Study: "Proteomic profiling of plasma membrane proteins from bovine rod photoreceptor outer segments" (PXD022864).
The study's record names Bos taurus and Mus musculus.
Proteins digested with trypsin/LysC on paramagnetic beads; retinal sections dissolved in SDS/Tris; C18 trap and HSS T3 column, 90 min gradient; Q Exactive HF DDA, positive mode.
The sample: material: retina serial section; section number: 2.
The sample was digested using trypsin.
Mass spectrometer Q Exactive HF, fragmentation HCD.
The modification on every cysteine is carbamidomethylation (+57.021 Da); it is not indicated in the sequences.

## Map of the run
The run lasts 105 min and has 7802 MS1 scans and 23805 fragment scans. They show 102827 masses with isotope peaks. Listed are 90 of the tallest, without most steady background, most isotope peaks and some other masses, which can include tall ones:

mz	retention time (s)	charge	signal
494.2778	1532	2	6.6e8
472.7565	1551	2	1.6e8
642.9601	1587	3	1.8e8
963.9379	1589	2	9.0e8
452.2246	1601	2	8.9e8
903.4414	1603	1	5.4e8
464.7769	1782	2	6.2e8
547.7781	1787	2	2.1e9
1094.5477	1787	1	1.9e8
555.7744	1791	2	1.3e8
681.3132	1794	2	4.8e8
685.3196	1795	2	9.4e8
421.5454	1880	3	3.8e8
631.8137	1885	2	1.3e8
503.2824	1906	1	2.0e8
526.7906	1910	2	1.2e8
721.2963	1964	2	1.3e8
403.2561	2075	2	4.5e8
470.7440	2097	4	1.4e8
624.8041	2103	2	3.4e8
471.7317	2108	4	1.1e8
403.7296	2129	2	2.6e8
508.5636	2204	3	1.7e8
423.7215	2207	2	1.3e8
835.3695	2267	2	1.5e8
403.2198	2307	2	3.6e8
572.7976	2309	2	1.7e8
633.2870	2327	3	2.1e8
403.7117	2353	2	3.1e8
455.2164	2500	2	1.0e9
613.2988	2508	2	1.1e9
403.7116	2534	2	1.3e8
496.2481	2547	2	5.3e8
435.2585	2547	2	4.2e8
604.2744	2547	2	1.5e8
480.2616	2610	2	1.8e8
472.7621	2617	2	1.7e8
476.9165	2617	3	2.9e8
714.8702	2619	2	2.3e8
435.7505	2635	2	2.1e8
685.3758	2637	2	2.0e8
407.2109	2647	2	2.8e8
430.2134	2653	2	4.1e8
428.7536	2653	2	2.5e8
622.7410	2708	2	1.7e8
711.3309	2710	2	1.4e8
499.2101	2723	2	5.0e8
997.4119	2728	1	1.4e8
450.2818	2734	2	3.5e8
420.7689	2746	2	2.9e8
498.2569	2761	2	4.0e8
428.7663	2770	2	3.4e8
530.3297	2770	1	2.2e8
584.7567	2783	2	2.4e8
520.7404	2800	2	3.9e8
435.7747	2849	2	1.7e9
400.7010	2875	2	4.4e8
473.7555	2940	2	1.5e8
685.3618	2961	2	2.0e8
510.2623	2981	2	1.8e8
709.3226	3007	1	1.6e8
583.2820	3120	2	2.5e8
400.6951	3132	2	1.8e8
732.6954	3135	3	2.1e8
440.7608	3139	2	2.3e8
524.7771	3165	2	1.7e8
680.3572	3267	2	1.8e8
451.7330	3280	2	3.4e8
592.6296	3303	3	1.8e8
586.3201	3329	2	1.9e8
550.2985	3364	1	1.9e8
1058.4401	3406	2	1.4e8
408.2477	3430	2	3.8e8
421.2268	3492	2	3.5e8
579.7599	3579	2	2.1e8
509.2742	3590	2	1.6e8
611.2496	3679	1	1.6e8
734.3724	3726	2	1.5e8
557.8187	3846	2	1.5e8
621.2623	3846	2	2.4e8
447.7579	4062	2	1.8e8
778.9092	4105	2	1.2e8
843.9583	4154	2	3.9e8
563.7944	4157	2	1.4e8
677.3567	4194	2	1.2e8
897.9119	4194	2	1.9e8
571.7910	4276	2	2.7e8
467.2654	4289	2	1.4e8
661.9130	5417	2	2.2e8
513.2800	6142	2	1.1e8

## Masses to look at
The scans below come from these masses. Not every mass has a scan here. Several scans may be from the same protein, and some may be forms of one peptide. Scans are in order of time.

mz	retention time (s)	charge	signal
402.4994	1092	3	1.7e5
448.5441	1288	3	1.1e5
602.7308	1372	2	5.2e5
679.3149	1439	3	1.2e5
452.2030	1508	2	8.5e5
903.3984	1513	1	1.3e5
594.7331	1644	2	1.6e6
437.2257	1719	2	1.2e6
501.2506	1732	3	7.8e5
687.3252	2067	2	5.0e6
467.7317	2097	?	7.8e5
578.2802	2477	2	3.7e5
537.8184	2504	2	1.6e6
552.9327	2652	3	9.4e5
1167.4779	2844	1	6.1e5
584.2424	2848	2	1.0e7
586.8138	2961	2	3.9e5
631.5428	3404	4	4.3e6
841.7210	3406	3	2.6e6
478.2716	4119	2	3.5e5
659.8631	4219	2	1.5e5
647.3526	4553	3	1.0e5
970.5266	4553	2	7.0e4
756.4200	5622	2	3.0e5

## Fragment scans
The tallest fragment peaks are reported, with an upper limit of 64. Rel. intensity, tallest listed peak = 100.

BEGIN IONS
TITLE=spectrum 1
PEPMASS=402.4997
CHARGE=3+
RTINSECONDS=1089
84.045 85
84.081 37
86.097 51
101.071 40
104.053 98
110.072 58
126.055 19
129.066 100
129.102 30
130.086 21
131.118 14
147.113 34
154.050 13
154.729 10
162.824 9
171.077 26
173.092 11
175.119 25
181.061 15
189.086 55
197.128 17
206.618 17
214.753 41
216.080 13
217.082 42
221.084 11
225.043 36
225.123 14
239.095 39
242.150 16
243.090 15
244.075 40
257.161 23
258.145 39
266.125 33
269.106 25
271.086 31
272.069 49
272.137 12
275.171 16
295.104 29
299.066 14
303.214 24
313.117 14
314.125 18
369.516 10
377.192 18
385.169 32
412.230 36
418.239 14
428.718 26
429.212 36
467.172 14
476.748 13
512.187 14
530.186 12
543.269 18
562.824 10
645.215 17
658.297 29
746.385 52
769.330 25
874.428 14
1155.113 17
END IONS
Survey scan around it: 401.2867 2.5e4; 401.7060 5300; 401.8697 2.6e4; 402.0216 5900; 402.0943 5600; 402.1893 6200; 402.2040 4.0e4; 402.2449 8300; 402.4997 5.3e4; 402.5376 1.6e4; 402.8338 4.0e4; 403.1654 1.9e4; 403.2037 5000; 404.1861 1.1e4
Putative IDs: {"QCMQDMHQK": "high"}
Annotation: 104.053 = M immonium; 84.045 = Q-NH3 immonium; 110.072 = H immonium; 272.069 = b2-NH3; 101.071 = a1; 258.145 = y2-NH3; 84.081 = K-NH3 immonium; 412.230 = y3; 147.113 = y1; 385.169 = y6-NH3²⁺; 271.086 = b2-H2O; 129.102 = y1-H2O; 658.297 = y5; 769.330 = y6-NH3; 257.161 = y2-H2O; 130.086 = y1-NH3; 543.269 = y4; 645.215 = b5-H2O; 206.618 = y3²⁺; 275.171 = y2; 272.137 = y4²⁺

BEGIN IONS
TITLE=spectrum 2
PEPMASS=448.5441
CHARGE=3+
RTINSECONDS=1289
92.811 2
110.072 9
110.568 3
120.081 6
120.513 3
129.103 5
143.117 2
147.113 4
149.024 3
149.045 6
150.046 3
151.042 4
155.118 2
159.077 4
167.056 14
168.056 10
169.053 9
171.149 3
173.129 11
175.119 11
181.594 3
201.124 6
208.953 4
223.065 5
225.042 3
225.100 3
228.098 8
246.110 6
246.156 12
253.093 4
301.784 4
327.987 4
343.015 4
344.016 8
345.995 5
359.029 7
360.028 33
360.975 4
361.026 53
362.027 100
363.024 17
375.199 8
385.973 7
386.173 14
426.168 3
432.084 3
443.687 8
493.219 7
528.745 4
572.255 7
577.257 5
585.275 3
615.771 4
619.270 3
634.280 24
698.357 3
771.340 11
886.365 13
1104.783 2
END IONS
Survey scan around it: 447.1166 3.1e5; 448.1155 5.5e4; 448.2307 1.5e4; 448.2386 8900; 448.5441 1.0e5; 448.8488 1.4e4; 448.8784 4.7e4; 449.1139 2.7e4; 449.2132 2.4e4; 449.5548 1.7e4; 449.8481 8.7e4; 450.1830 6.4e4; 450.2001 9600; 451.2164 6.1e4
Putative IDs: {"LSSAVDHGSDEAR": "high"}
Annotation: 634.280 = y6; 386.173 = y7²⁺; 886.365 = y8; 246.156 = y2; 771.340 = y7; 173.129 = a2; 175.119 = y1; 110.072 = H immonium; 443.687 = y8²⁺; 228.098 = internal SSA-H2O; 375.199 = y3; 572.255 = y11²⁺; 493.219 = y9²⁺; 246.110 = internal SSA; 201.124 = b2; 577.257 = y5; 528.745 = y10²⁺; 615.771 = y12²⁺

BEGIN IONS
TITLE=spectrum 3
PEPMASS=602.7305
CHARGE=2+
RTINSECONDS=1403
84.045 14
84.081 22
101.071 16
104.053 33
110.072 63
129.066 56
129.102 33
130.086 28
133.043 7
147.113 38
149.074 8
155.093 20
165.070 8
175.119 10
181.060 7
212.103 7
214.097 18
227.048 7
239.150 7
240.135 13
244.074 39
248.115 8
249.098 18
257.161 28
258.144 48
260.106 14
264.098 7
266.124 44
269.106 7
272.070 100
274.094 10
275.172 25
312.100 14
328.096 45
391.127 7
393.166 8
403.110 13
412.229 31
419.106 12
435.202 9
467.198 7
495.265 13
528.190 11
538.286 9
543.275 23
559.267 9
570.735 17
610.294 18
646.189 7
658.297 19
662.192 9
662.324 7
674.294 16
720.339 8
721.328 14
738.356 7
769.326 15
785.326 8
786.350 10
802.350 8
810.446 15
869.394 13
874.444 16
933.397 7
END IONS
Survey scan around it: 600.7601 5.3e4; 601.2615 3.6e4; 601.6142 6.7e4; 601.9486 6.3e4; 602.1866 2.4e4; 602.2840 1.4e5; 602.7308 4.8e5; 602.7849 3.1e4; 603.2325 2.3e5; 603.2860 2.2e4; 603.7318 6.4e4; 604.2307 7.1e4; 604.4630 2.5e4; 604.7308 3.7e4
Relative to scan 1, this peptide measures about 1.03 Da lighter. The peaks in common include scan 1's y1, y2, y3, y4 and y5.
Putative IDs: {"(pyro)-QCM(ox)QDMHQK": "low", "(pyro)-QCMQDM(ox)HQK": "low"}
Localization is not certain.
Annotation under the best match: 272.070 = b2; 110.072 = H immonium; 258.144 = y2-NH3; 266.124 = internal HQ; 244.074 = a2; 147.113 = y1; 104.053 = M immonium; 129.102 = y1-H2O; 412.229 = y3; 130.086 = y1-NH3; 257.161 = y2-H2O; 275.172 = y2; 543.275 = y4; 84.081 = K-NH3 immonium; 658.297 = y5; 570.735 = precursor-CH4SO²⁺; 101.071 = Q immonium; 769.326 = y6-NH3; 84.045 = a1; 869.394 = y7-CH4SO; 419.106 = b3; 786.350 = y6; 662.192 = b5; 435.202 = y7-CH4SO²⁺; 133.043 = C(cam) immonium; 269.106 = internal MH; 933.397 = y7; 391.127 = internal M(ox)QD; 467.198 = y7²⁺

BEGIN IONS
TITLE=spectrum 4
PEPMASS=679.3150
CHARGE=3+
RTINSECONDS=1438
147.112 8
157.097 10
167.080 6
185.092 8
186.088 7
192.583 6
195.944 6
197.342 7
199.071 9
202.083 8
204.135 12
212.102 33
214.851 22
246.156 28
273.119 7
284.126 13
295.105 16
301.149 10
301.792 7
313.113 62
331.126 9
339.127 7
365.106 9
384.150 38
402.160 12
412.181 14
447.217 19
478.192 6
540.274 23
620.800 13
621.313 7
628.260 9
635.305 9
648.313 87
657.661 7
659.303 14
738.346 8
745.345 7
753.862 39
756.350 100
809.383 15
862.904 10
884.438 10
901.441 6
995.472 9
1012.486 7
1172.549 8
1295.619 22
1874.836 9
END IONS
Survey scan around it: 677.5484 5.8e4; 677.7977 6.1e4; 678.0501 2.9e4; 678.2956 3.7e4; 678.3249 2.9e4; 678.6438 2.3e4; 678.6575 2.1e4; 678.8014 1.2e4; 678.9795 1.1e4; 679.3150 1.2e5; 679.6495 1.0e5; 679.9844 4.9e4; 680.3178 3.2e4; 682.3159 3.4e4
Putative IDs: {"ESNAQPNPGEQKPPDGGEGK": "high"}
Annotation: 756.350 = y8; 648.313 = y13²⁺; 313.113 = b3-H2O; 753.862 = y15²⁺; 384.150 = b4-H2O; 212.102 = internal PN; 540.274 = internal PGEQK; 1295.619 = y13; 447.217 = y5; 809.383 = y16-NH3²⁺; 659.303 = y7; 412.181 = internal PGEQ; 284.126 = internal PGE; 402.160 = b4; 204.135 = y2; 884.438 = y9; 331.126 = b3; 199.071 = b2-H2O; 995.472 = y10-NH3; 147.112 = y1; 202.083 = internal SN; 738.346 = y8-H2O; 186.088 = internal NA; 273.119 = internal SNA; 745.345 = y15-NH3²⁺

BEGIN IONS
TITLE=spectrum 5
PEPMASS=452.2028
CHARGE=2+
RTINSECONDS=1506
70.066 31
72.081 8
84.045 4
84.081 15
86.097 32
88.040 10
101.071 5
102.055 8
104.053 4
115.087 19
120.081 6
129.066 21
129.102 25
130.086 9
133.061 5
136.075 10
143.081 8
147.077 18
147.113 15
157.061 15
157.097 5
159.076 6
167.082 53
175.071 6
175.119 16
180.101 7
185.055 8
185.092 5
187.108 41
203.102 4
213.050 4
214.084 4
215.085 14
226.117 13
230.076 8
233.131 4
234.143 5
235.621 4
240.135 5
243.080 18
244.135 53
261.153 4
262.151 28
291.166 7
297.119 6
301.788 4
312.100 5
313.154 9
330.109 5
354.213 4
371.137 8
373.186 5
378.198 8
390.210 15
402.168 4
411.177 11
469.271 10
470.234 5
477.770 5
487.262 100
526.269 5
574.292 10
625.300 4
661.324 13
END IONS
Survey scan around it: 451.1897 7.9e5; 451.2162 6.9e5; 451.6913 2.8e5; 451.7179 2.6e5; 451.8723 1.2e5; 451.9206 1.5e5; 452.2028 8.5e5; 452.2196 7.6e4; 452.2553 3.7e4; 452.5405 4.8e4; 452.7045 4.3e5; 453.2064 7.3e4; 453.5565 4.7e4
Putative IDs: {"(pyro)-QMSSPQSR": "high"}
Annotation: 487.262 = y4; 244.135 = y4²⁺; 70.066 = P immonium; 262.151 = y2; 243.080 = b2; 175.119 = y1; 390.210 = y3; 215.085 = a2; 661.324 = y6; 574.292 = y5; 470.234 = y4-NH3; 373.186 = y3-NH3; 101.071 = Q immonium; 330.109 = b3; 312.100 = b3-H2O; 235.621 = y4-NH3²⁺; 104.053 = M immonium; 84.045 = a1

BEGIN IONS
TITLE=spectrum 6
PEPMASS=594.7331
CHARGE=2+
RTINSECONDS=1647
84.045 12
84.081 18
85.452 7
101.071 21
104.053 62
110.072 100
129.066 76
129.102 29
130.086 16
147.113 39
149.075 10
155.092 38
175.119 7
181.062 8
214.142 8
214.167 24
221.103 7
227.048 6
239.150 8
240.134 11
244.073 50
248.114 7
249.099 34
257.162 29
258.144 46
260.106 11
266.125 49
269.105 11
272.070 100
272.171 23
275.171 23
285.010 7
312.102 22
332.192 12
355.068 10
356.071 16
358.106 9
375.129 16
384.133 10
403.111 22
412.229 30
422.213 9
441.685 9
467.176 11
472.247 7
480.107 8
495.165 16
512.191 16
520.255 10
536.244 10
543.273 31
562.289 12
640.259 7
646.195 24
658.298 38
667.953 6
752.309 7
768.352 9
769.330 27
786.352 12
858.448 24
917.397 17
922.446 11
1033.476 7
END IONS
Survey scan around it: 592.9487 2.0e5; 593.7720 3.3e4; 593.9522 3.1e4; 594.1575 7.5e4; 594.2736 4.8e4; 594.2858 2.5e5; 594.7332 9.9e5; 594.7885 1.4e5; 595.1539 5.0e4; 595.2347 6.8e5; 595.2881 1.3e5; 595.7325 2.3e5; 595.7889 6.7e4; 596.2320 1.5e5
Against scan 1, this peptide measures about 17.03 Da lighter. Recurring here: that scan's y1, y2, y3, y4 and y5.
Putative IDs: {"(pyro)-QCMQDMHQK": "high"}
Annotation: 110.072 = H immonium; 272.070 = b2; 104.053 = M immonium; 244.073 = a2; 266.125 = internal HQ; 258.144 = y2-NH3; 147.113 = y1; 658.298 = y5; 543.273 = y4; 412.229 = y3; 129.102 = y1-H2O; 257.162 = y2-H2O; 769.330 = y6-NH3; 646.195 = b5; 275.171 = y2; 403.111 = b3; 101.071 = Q immonium; 84.081 = K-NH3 immonium; 917.397 = y7; 512.191 = internal QDMH; 130.086 = y1-NH3; 786.352 = y6; 84.045 = a1; 269.105 = internal MH; 260.106 = internal MQ; 384.133 = internal DMH; 768.352 = y6-H2O

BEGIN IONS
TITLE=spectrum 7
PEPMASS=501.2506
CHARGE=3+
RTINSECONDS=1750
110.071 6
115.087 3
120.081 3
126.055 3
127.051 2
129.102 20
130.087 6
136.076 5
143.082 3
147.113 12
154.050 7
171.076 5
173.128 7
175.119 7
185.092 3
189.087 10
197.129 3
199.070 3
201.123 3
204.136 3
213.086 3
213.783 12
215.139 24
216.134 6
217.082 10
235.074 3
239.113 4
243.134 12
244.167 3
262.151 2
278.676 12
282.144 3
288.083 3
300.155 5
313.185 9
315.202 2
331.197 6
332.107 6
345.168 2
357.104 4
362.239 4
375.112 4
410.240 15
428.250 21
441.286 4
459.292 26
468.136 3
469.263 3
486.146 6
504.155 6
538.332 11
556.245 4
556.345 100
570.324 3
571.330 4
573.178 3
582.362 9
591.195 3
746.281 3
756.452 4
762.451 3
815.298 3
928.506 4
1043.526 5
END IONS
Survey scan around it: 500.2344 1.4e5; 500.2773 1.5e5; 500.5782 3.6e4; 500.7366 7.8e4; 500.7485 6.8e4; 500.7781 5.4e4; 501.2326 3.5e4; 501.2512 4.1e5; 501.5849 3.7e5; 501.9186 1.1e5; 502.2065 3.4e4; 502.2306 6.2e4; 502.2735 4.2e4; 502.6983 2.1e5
Putative IDs: {"LESEDGDSIPPSKK": "high"}
Annotation: 556.345 = y5; 459.292 = y4; 215.139 = a2; 129.102 = y1-H2O; 410.240 = internal PPSK; 147.113 = y1; 243.134 = b2; 278.676 = y5²⁺; 538.332 = y5-H2O; 189.087 = internal ES-CO; 217.082 = internal ES; 313.185 = internal PSK; 173.128 = internal SI-CO; 130.087 = y1-NH3; 216.134 = internal SK; 332.107 = internal SED; 1043.526 = y10; 441.286 = y4-H2O; 362.239 = y3; 375.112 = internal DGDS; 928.506 = y9; 288.083 = internal DGD; 185.092 = internal PS; 199.070 = internal ES-H2O; 282.144 = internal PPS; 746.281 = b7; 815.298 = b8-H2O; 201.123 = internal SI

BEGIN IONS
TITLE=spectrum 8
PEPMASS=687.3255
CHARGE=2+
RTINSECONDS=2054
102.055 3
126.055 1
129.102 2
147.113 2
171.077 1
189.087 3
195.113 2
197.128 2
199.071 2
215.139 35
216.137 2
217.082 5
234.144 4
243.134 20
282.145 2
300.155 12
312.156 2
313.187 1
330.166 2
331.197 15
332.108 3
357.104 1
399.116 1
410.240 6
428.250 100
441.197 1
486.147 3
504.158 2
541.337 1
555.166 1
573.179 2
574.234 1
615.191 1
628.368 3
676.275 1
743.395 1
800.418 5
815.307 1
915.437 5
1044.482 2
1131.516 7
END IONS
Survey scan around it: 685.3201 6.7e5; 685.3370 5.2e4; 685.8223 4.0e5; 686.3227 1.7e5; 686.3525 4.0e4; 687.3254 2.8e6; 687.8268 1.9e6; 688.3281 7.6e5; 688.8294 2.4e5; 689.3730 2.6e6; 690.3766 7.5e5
Against scan 7, this peptide measures about 128.09 Da lighter. The peaks in common include that scan's b2 and y1. Moved by the same mass: scan 7's y3 to 234.144 (y2 here), y4 to 331.197 (y3 here), y5 to 428.250 (y4 here), y9 to 800.418 (y8 here), y10 to 915.437 (y9 here).
Putative IDs: {"LESEDGDSIPPSK": "high"}
Annotation: 428.250 = y4; 215.139 = a2; 243.134 = b2; 331.197 = y3; 1131.516 = y11; 410.240 = y4-H2O; 217.082 = internal ES; 915.437 = y9; 800.418 = y8; 234.144 = y2; 189.087 = internal ES-CO; 628.368 = y6; 332.108 = internal SED; 102.055 = E immonium; 282.145 = internal PPS; 330.166 = b3; 1044.482 = y10; 147.113 = y1; 312.156 = b3-H2O; 199.071 = internal ES-H2O; 216.137 = y2-H2O; 129.102 = y1-H2O; 195.113 = internal PP; 313.187 = y3-H2O; 541.337 = y5; 441.197 = b4-H2O; 815.307 = b8-H2O; 743.395 = y7; 574.234 = b5

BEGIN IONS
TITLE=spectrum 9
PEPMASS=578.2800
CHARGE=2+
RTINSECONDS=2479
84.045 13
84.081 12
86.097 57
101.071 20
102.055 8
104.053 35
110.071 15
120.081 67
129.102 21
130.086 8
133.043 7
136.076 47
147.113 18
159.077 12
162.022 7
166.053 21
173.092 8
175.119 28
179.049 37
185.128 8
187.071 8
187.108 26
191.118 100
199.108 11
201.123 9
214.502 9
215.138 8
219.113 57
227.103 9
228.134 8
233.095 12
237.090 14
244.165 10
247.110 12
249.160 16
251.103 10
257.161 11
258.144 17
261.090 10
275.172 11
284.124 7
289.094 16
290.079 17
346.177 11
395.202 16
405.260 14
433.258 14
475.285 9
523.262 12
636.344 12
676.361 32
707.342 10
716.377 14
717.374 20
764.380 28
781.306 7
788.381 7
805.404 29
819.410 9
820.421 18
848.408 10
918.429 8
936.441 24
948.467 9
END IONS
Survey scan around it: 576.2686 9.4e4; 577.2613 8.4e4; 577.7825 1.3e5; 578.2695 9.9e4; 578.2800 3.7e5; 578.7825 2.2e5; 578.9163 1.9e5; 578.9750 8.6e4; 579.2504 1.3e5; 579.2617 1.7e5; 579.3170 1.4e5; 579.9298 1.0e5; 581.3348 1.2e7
Putative IDs: {"AFMESNSLQK with an M+1 precursor": "high"}
Annotation: 191.118 = a2; 120.081 = F immonium; 219.113 = b2; 86.097 = L/I immonium; 104.053 = M immonium; 676.361 = y6; 805.404 = y7; 936.441 = y8; 129.102 = y1-H2O; 101.071 = Q immonium; 147.113 = y1; 258.144 = y2-NH3; 84.045 = E-H2O immonium; 233.095 = internal ME-CO; 84.081 = K-NH3 immonium; 275.172 = y2; 257.161 = y2-H2O; 261.090 = internal ME; 475.285 = y4; 201.123 = internal SL; 130.086 = y1-NH3; 102.055 = E immonium; 918.429 = y8-H2O; 788.381 = y7-NH3

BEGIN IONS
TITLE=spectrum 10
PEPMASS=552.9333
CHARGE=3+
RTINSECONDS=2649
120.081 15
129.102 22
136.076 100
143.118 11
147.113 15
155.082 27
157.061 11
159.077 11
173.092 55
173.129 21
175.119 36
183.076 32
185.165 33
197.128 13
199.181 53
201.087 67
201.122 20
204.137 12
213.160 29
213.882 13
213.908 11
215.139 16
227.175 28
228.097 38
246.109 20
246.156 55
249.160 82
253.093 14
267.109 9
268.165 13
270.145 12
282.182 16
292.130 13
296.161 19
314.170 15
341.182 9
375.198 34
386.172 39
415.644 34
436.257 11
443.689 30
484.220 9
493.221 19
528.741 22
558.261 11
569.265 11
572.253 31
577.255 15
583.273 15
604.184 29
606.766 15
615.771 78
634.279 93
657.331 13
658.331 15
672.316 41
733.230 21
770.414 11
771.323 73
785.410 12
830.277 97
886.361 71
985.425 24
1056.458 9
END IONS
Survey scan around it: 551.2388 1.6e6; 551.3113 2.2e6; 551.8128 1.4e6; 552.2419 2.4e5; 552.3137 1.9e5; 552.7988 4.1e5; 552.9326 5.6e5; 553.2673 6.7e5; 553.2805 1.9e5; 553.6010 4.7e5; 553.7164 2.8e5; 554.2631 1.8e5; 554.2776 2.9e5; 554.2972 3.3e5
Compared with scan 2, the neutral mass is about 313.17 Da heavier. Recurring here: that scan's y7, y7²⁺, y8, y8²⁺, y9²⁺, y10²⁺, y11²⁺ and y12²⁺.
Putative IDs: {"EALLSSAVDHGSDEAR": "high"}
Annotation: 634.279 = y6; 615.771 = y12²⁺; 771.323 = y7; 886.361 = y8; 201.087 = b2; 246.156 = y2; 173.092 = a2; 199.181 = internal LL-CO; 672.316 = y13²⁺; 386.172 = y7²⁺; 228.097 = internal SSA-H2O; 175.119 = y1; 375.198 = y3; 183.076 = b2-H2O; 572.253 = y11²⁺; 443.689 = y8²⁺; 227.175 = internal LL; 985.425 = y9; 528.741 = y10²⁺; 173.129 = internal LS-CO; 246.109 = internal SSA; 201.122 = internal LS; 296.161 = b3-H2O; 493.221 = y9²⁺; 314.170 = b3; 606.766 = y12-H2O²⁺; 577.255 = y5; 253.093 = internal DH; 159.077 = internal SA; 484.220 = y9-H2O²⁺; 1056.458 = y10

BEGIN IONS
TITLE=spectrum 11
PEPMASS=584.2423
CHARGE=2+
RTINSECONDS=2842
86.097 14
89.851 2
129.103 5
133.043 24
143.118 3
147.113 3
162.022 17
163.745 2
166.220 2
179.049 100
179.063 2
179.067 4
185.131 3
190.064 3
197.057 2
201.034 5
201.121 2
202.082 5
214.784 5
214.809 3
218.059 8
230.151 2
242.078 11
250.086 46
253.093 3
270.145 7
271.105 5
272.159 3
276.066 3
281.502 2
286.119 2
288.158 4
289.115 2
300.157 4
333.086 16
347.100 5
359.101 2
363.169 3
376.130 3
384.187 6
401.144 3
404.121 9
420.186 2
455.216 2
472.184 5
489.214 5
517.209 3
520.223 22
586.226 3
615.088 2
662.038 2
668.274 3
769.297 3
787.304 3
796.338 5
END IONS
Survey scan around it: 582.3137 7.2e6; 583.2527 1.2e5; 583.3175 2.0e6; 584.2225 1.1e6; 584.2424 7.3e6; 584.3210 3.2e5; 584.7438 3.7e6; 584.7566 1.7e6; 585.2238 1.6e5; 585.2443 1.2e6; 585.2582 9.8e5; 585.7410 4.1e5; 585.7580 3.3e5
Putative IDs: {"GCDALNSSLAC": "high"}
Annotation: 179.049 = y1; 250.086 = y2; 133.043 = C(cam) immonium; 333.086 = b3; 86.097 = L/I immonium; 404.121 = b4; 218.059 = b2; 202.082 = internal NS; 271.105 = internal NSS-H2O; 347.100 = internal CDA; 489.214 = a5; 300.157 = internal DAL; 190.064 = a2; 272.159 = internal SLA; 276.066 = internal CD; 517.209 = b5; 363.169 = y3; 376.130 = a4; 787.304 = b8-H2O; 289.115 = internal NSS; 201.121 = internal SL

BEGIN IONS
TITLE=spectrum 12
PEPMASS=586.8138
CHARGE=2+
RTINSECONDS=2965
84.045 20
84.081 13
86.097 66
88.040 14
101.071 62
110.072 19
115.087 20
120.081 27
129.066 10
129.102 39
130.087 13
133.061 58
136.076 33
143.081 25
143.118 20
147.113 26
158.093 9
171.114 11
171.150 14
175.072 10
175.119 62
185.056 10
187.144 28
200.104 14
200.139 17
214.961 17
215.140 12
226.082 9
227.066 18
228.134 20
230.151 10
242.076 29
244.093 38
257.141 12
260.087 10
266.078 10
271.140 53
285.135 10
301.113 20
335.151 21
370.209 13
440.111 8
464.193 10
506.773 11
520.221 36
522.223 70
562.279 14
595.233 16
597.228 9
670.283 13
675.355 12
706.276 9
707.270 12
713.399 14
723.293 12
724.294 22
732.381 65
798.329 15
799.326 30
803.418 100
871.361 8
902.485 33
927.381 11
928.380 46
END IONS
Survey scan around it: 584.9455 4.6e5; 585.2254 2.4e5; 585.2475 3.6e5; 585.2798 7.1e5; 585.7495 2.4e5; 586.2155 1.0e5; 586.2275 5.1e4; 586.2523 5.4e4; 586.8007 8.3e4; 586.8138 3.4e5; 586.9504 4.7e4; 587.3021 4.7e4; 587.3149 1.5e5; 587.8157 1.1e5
Putative IDs: {"AAQVAGLNCLR": "high"}
Annotation: 803.418 = y7; 86.097 = L/I immonium; 732.381 = y6; 101.071 = Q immonium; 175.119 = y1; 271.140 = b3; 902.485 = y8; 143.081 = b2; 84.045 = Q-NH3 immonium; 115.087 = a2; 228.134 = internal VAG; 562.279 = y4; 370.209 = b4; 675.355 = y5; 158.093 = y1-NH3

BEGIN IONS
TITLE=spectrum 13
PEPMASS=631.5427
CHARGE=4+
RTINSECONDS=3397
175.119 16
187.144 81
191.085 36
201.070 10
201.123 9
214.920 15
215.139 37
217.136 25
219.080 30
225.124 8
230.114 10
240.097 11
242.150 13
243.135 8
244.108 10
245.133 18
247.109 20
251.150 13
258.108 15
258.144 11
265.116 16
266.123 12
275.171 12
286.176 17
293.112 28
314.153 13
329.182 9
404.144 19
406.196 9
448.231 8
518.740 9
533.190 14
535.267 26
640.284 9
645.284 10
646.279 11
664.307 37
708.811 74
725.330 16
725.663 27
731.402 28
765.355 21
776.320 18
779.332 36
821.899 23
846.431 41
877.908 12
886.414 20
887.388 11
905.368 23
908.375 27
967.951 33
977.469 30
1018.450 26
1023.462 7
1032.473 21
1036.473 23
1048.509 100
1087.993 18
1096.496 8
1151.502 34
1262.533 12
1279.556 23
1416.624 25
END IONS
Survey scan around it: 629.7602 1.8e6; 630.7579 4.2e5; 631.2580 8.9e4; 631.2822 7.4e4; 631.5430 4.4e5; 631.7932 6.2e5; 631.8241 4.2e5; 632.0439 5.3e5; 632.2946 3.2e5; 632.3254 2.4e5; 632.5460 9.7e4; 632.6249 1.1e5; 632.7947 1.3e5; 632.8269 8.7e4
Putative IDs: {"MSIQEYELIHQDKEDESCLR": "high"}
Annotation: 708.811 = y11²⁺; 664.307 = y5; 215.139 = internal EL-CO; 779.332 = y6; 191.085 = a2; 1151.502 = y9; 967.951 = y15²⁺; 219.080 = b2; 293.112 = internal EY; 908.375 = y7; 1018.450 = y8-H2O; 535.267 = y4; 1416.624 = y11; 1279.556 = y10; 821.899 = y13²⁺; 1036.473 = y8; 1032.473 = y16²⁺; 765.355 = y12²⁺; 886.414 = y14²⁺; 1087.993 = y17-NH3²⁺; 265.116 = internal EY-CO; 175.119 = y1; 258.108 = internal QE; 314.153 = b3-H2O; 242.150 = internal IQ; 251.150 = internal IH; 877.908 = y14-NH3²⁺; 1262.533 = y10-NH3; 266.123 = internal HQ; 258.144 = internal KE; 240.097 = internal QE-H2O; 230.114 = internal QE-CO; 201.070 = b2-H2O; 406.196 = internal YEL; 640.284 = y10²⁺; 329.182 = internal SIQ; 518.740 = y8²⁺; 201.123 = internal SI; 243.135 = internal EL; 225.124 = internal EL-H2O; 1096.496 = y17²⁺; 448.231 = y3; 1023.462 = y16-H2O²⁺

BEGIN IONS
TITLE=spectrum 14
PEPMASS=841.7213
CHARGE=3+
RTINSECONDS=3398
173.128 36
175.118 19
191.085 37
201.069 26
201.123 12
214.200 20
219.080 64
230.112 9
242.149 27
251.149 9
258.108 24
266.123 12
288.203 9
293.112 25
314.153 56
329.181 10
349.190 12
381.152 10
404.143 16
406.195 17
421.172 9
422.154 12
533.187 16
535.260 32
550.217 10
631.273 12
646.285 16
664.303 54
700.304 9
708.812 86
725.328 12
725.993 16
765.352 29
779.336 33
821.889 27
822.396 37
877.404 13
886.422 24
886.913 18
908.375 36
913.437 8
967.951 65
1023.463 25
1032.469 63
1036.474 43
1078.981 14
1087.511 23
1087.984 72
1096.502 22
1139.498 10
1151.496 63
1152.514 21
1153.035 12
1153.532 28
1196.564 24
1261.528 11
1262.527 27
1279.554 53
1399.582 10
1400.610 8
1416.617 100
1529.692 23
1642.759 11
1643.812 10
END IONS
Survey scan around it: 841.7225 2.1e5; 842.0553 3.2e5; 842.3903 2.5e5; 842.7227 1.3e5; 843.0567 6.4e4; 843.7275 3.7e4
Same neutral mass as scan 13, in a different charge state and at about the same time. Shared peaks include scan 13's y11, y11²⁺, y12²⁺, y13²⁺, y14²⁺, y15²⁺, y16²⁺ and y17²⁺.
Putative IDs: {"MSIQEYELIHQDKEDESCLR": "high"}
Annotation: 1416.617 = y11; 708.812 = y11²⁺; 1087.984 = y17-NH3²⁺; 967.951 = y15²⁺; 219.080 = b2; 1032.469 = y16²⁺; 1151.496 = y9; 314.153 = b3-H2O; 664.303 = y5; 1279.554 = y10; 1036.474 = y8; 191.085 = a2; 822.396 = y13²⁺ isotope; 173.128 = internal SI-CO; 908.375 = y7; 779.336 = y6; 535.260 = y4; 765.352 = y12²⁺; 1153.532 = y18²⁺ isotope; 1262.527 = y10-NH3; 242.149 = internal IQ; 821.889 = y13²⁺; 201.069 = b2-H2O; 293.112 = internal EY; 1023.463 = y16-H2O²⁺; 258.108 = internal QE; 1196.564 = y19²⁺; 886.422 = y14²⁺; 1529.692 = y12; 1087.511 = y17-H2O²⁺; 1096.502 = y17²⁺; 175.118 = y1; 406.195 = internal YEL; 404.143 = internal EYE-H2O; 877.404 = y14-H2O²⁺; 1153.035 = y18²⁺; 631.273 = y10-H2O²⁺; 201.123 = internal SI; 266.123 = internal HQ; 422.154 = internal EYE; 1261.528 = y10-H2O; 1642.759 = y13; 381.152 = internal HQD; 329.181 = internal SIQ; 1399.582 = y11-NH3; 550.217 = internal QEYE; 288.203 = y2; 421.172 = internal QEY; 700.304 = y11-NH3²⁺; 230.112 = internal QE-CO; 251.149 = internal IH

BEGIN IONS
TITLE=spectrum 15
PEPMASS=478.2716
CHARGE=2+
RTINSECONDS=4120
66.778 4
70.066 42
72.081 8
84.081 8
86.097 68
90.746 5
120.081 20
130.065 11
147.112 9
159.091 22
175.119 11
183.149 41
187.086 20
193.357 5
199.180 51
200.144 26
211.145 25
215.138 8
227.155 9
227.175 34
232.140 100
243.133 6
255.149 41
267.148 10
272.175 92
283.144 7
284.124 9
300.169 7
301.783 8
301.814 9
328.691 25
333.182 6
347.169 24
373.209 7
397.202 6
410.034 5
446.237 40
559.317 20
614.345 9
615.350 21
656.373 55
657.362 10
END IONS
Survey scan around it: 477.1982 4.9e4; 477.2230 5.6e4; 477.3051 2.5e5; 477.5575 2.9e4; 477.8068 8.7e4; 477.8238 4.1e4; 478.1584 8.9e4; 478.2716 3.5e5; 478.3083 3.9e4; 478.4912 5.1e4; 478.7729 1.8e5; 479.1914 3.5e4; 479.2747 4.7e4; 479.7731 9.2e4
Putative IDs: {"WIPLVN(deam)GR": "high"}
Annotation: 232.140 = y2; 272.175 = a2; 86.097 = L/I immonium; 656.373 = y6; 70.066 = P immonium; 183.149 = internal IP-CO; 446.237 = y4; 211.145 = internal IP; 328.691 = y6²⁺; 347.169 = y3; 159.091 = W immonium; 559.317 = y5; 175.119 = y1; 72.081 = V immonium; 300.169 = b2

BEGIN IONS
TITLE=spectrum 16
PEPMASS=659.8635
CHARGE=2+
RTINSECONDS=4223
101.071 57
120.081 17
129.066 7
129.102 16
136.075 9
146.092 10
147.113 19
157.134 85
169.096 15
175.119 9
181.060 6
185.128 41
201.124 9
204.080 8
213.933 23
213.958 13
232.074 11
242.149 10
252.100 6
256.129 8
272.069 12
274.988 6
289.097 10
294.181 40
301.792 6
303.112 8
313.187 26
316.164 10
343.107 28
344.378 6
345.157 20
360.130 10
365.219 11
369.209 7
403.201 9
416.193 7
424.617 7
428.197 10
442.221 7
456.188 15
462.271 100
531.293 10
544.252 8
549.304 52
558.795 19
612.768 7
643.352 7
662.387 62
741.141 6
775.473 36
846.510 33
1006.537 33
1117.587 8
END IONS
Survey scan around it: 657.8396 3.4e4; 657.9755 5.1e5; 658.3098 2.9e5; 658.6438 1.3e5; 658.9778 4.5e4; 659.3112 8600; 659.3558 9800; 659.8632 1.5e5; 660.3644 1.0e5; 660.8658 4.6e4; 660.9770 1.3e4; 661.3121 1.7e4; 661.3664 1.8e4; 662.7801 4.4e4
Putative IDs: {"ALQCAILSPAFK": "high"}
Annotation: 462.271 = y4; 157.134 = a2; 662.387 = y6; 101.071 = Q immonium; 549.304 = y5; 185.128 = b2; 294.181 = y2; 775.473 = y7; 1006.537 = y9; 846.510 = y8; 313.187 = b3; 345.157 = internal CAI; 147.113 = y1; 558.795 = y10-H2O²⁺; 120.081 = F immonium; 129.102 = y1-H2O; 456.188 = b4-NH3; 169.096 = internal PA; 365.219 = y3; 232.074 = internal CA; 316.164 = internal PAF; 289.097 = internal QC; 531.293 = y5-H2O; 242.149 = internal LQ; 403.201 = internal SPAF; 201.124 = internal LS; 256.129 = internal SPA; 544.252 = b5; 204.080 = internal CA-CO

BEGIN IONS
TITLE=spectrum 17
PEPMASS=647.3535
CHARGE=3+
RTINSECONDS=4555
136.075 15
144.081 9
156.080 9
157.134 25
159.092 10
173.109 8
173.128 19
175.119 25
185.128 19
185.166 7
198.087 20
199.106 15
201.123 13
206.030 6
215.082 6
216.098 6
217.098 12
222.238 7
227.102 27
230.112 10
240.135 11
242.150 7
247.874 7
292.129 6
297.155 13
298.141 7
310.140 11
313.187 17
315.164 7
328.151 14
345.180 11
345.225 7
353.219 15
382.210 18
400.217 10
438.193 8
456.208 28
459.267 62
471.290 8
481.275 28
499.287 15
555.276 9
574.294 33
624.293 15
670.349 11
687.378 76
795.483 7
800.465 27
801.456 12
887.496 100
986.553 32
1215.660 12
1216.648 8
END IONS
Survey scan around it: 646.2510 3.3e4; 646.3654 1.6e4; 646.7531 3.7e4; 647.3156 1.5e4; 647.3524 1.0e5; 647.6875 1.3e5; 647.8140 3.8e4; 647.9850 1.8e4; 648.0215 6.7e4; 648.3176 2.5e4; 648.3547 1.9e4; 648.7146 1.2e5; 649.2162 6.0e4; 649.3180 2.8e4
Putative IDs: {"ALQSVPETQVSILDNGLR": "high"}
Annotation: 887.496 = y8; 687.378 = y6; 459.267 = y4; 574.294 = y5; 986.553 = y9; 456.208 = internal PETQ; 481.275 = b5-H2O; 800.465 = y7; 227.102 = internal PE; 157.134 = a2; 175.119 = y1; 198.087 = internal QS-H2O; 185.128 = b2; 173.128 = internal SI-CO; 382.210 = b4-H2O; 313.187 = b3; 499.287 = b5; 199.106 = internal PE-CO; 328.151 = internal PET; 297.155 = internal QSV-H2O; 201.123 = internal SI; 1215.660 = y11; 670.349 = y6-NH3; 310.140 = internal PET-H2O; 400.217 = b4; 230.112 = internal TQ; 555.276 = internal PETQV; 471.290 = a5; 242.150 = internal LQ; 345.225 = y3; 315.164 = internal QSV; 216.098 = internal QS

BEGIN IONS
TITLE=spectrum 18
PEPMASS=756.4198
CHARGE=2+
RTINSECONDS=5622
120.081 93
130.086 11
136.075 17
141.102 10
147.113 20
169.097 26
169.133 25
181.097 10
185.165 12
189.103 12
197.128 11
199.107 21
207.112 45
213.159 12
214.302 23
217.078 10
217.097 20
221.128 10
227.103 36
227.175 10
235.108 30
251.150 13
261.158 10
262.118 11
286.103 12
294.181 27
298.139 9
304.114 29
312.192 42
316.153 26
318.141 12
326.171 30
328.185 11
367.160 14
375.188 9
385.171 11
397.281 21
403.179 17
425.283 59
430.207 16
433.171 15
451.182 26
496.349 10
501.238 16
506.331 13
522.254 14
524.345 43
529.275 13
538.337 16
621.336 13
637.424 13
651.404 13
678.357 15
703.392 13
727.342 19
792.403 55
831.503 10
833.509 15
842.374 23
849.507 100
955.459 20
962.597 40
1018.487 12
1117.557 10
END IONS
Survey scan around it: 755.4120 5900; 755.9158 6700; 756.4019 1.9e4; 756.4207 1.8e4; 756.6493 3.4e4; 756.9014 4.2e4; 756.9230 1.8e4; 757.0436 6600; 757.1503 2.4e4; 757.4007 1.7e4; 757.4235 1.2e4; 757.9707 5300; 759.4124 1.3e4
Putative IDs: unknown

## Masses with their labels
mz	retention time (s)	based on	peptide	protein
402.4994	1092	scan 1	QCMQDMHQK	Pdc
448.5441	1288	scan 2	LSSAVDHGSDEAR	Cct2
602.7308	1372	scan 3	(pyro)-QCM(ox)QDMHQK (site uncertain)	Pdc
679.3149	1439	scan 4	ESNAQPNPGEQKPPDGGEGK	a variant or close relative of Cnga3
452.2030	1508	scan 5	(pyro)-QMSSPQSR	Pdc
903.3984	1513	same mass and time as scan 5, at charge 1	(pyro)-QMSSPQSR	Pdc
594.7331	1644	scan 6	(pyro)-QCMQDMHQK	Pdc
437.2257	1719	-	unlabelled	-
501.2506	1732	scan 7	LESEDGDSIPPSKK	Pdc
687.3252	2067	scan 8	LESEDGDSIPPSK	Pdc
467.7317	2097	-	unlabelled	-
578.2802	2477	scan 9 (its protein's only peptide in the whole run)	AFMESNSLQK with an M+1 precursor	Mks1 (rests on one peptide)
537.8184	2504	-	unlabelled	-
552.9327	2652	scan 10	EALLSSAVDHGSDEAR	Cct2
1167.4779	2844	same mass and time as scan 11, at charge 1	GCDALNSSLAC	Pdc
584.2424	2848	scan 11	GCDALNSSLAC	Pdc
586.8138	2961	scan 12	AAQVAGLNCLR	Hspa4l
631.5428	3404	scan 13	MSIQEYELIHQDKEDESCLR	Pdc
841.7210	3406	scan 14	MSIQEYELIHQDKEDESCLR	Pdc
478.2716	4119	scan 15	WIPLVN(deam)GR	Rhot2
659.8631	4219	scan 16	ALQCAILSPAFK	Hspa4l (or a close relative)
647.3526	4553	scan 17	ALQSVPETQVSILDNGLR	Uqcrc1
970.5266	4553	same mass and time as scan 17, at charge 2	ALQSVPETQVSILDNGLR	Uqcrc1
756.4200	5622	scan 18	unlabelled	-

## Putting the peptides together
- Scans 1, 3, 5, 6, 7, 8, 11, 13 and 14: 6 peptides of Phosducin (Pdc, Q9QW08). These scans cover residues 34-47, 52-59, 70-89, 94-102 and 145-155 of its 244 residues.
- Scans 2 and 10: 2 peptides of T-complex protein 1 subunit beta (Cct2, P80314). These scans cover residues 139-154 of its 535 residues.
- Scans 12 and 16: 2 peptides of Heat shock 70 kDa protein 4L (Hspa4l, P48722). These scans cover residues 159-169 and 377-388 of its 838 residues. 1 of the peptides could also come from a close relative.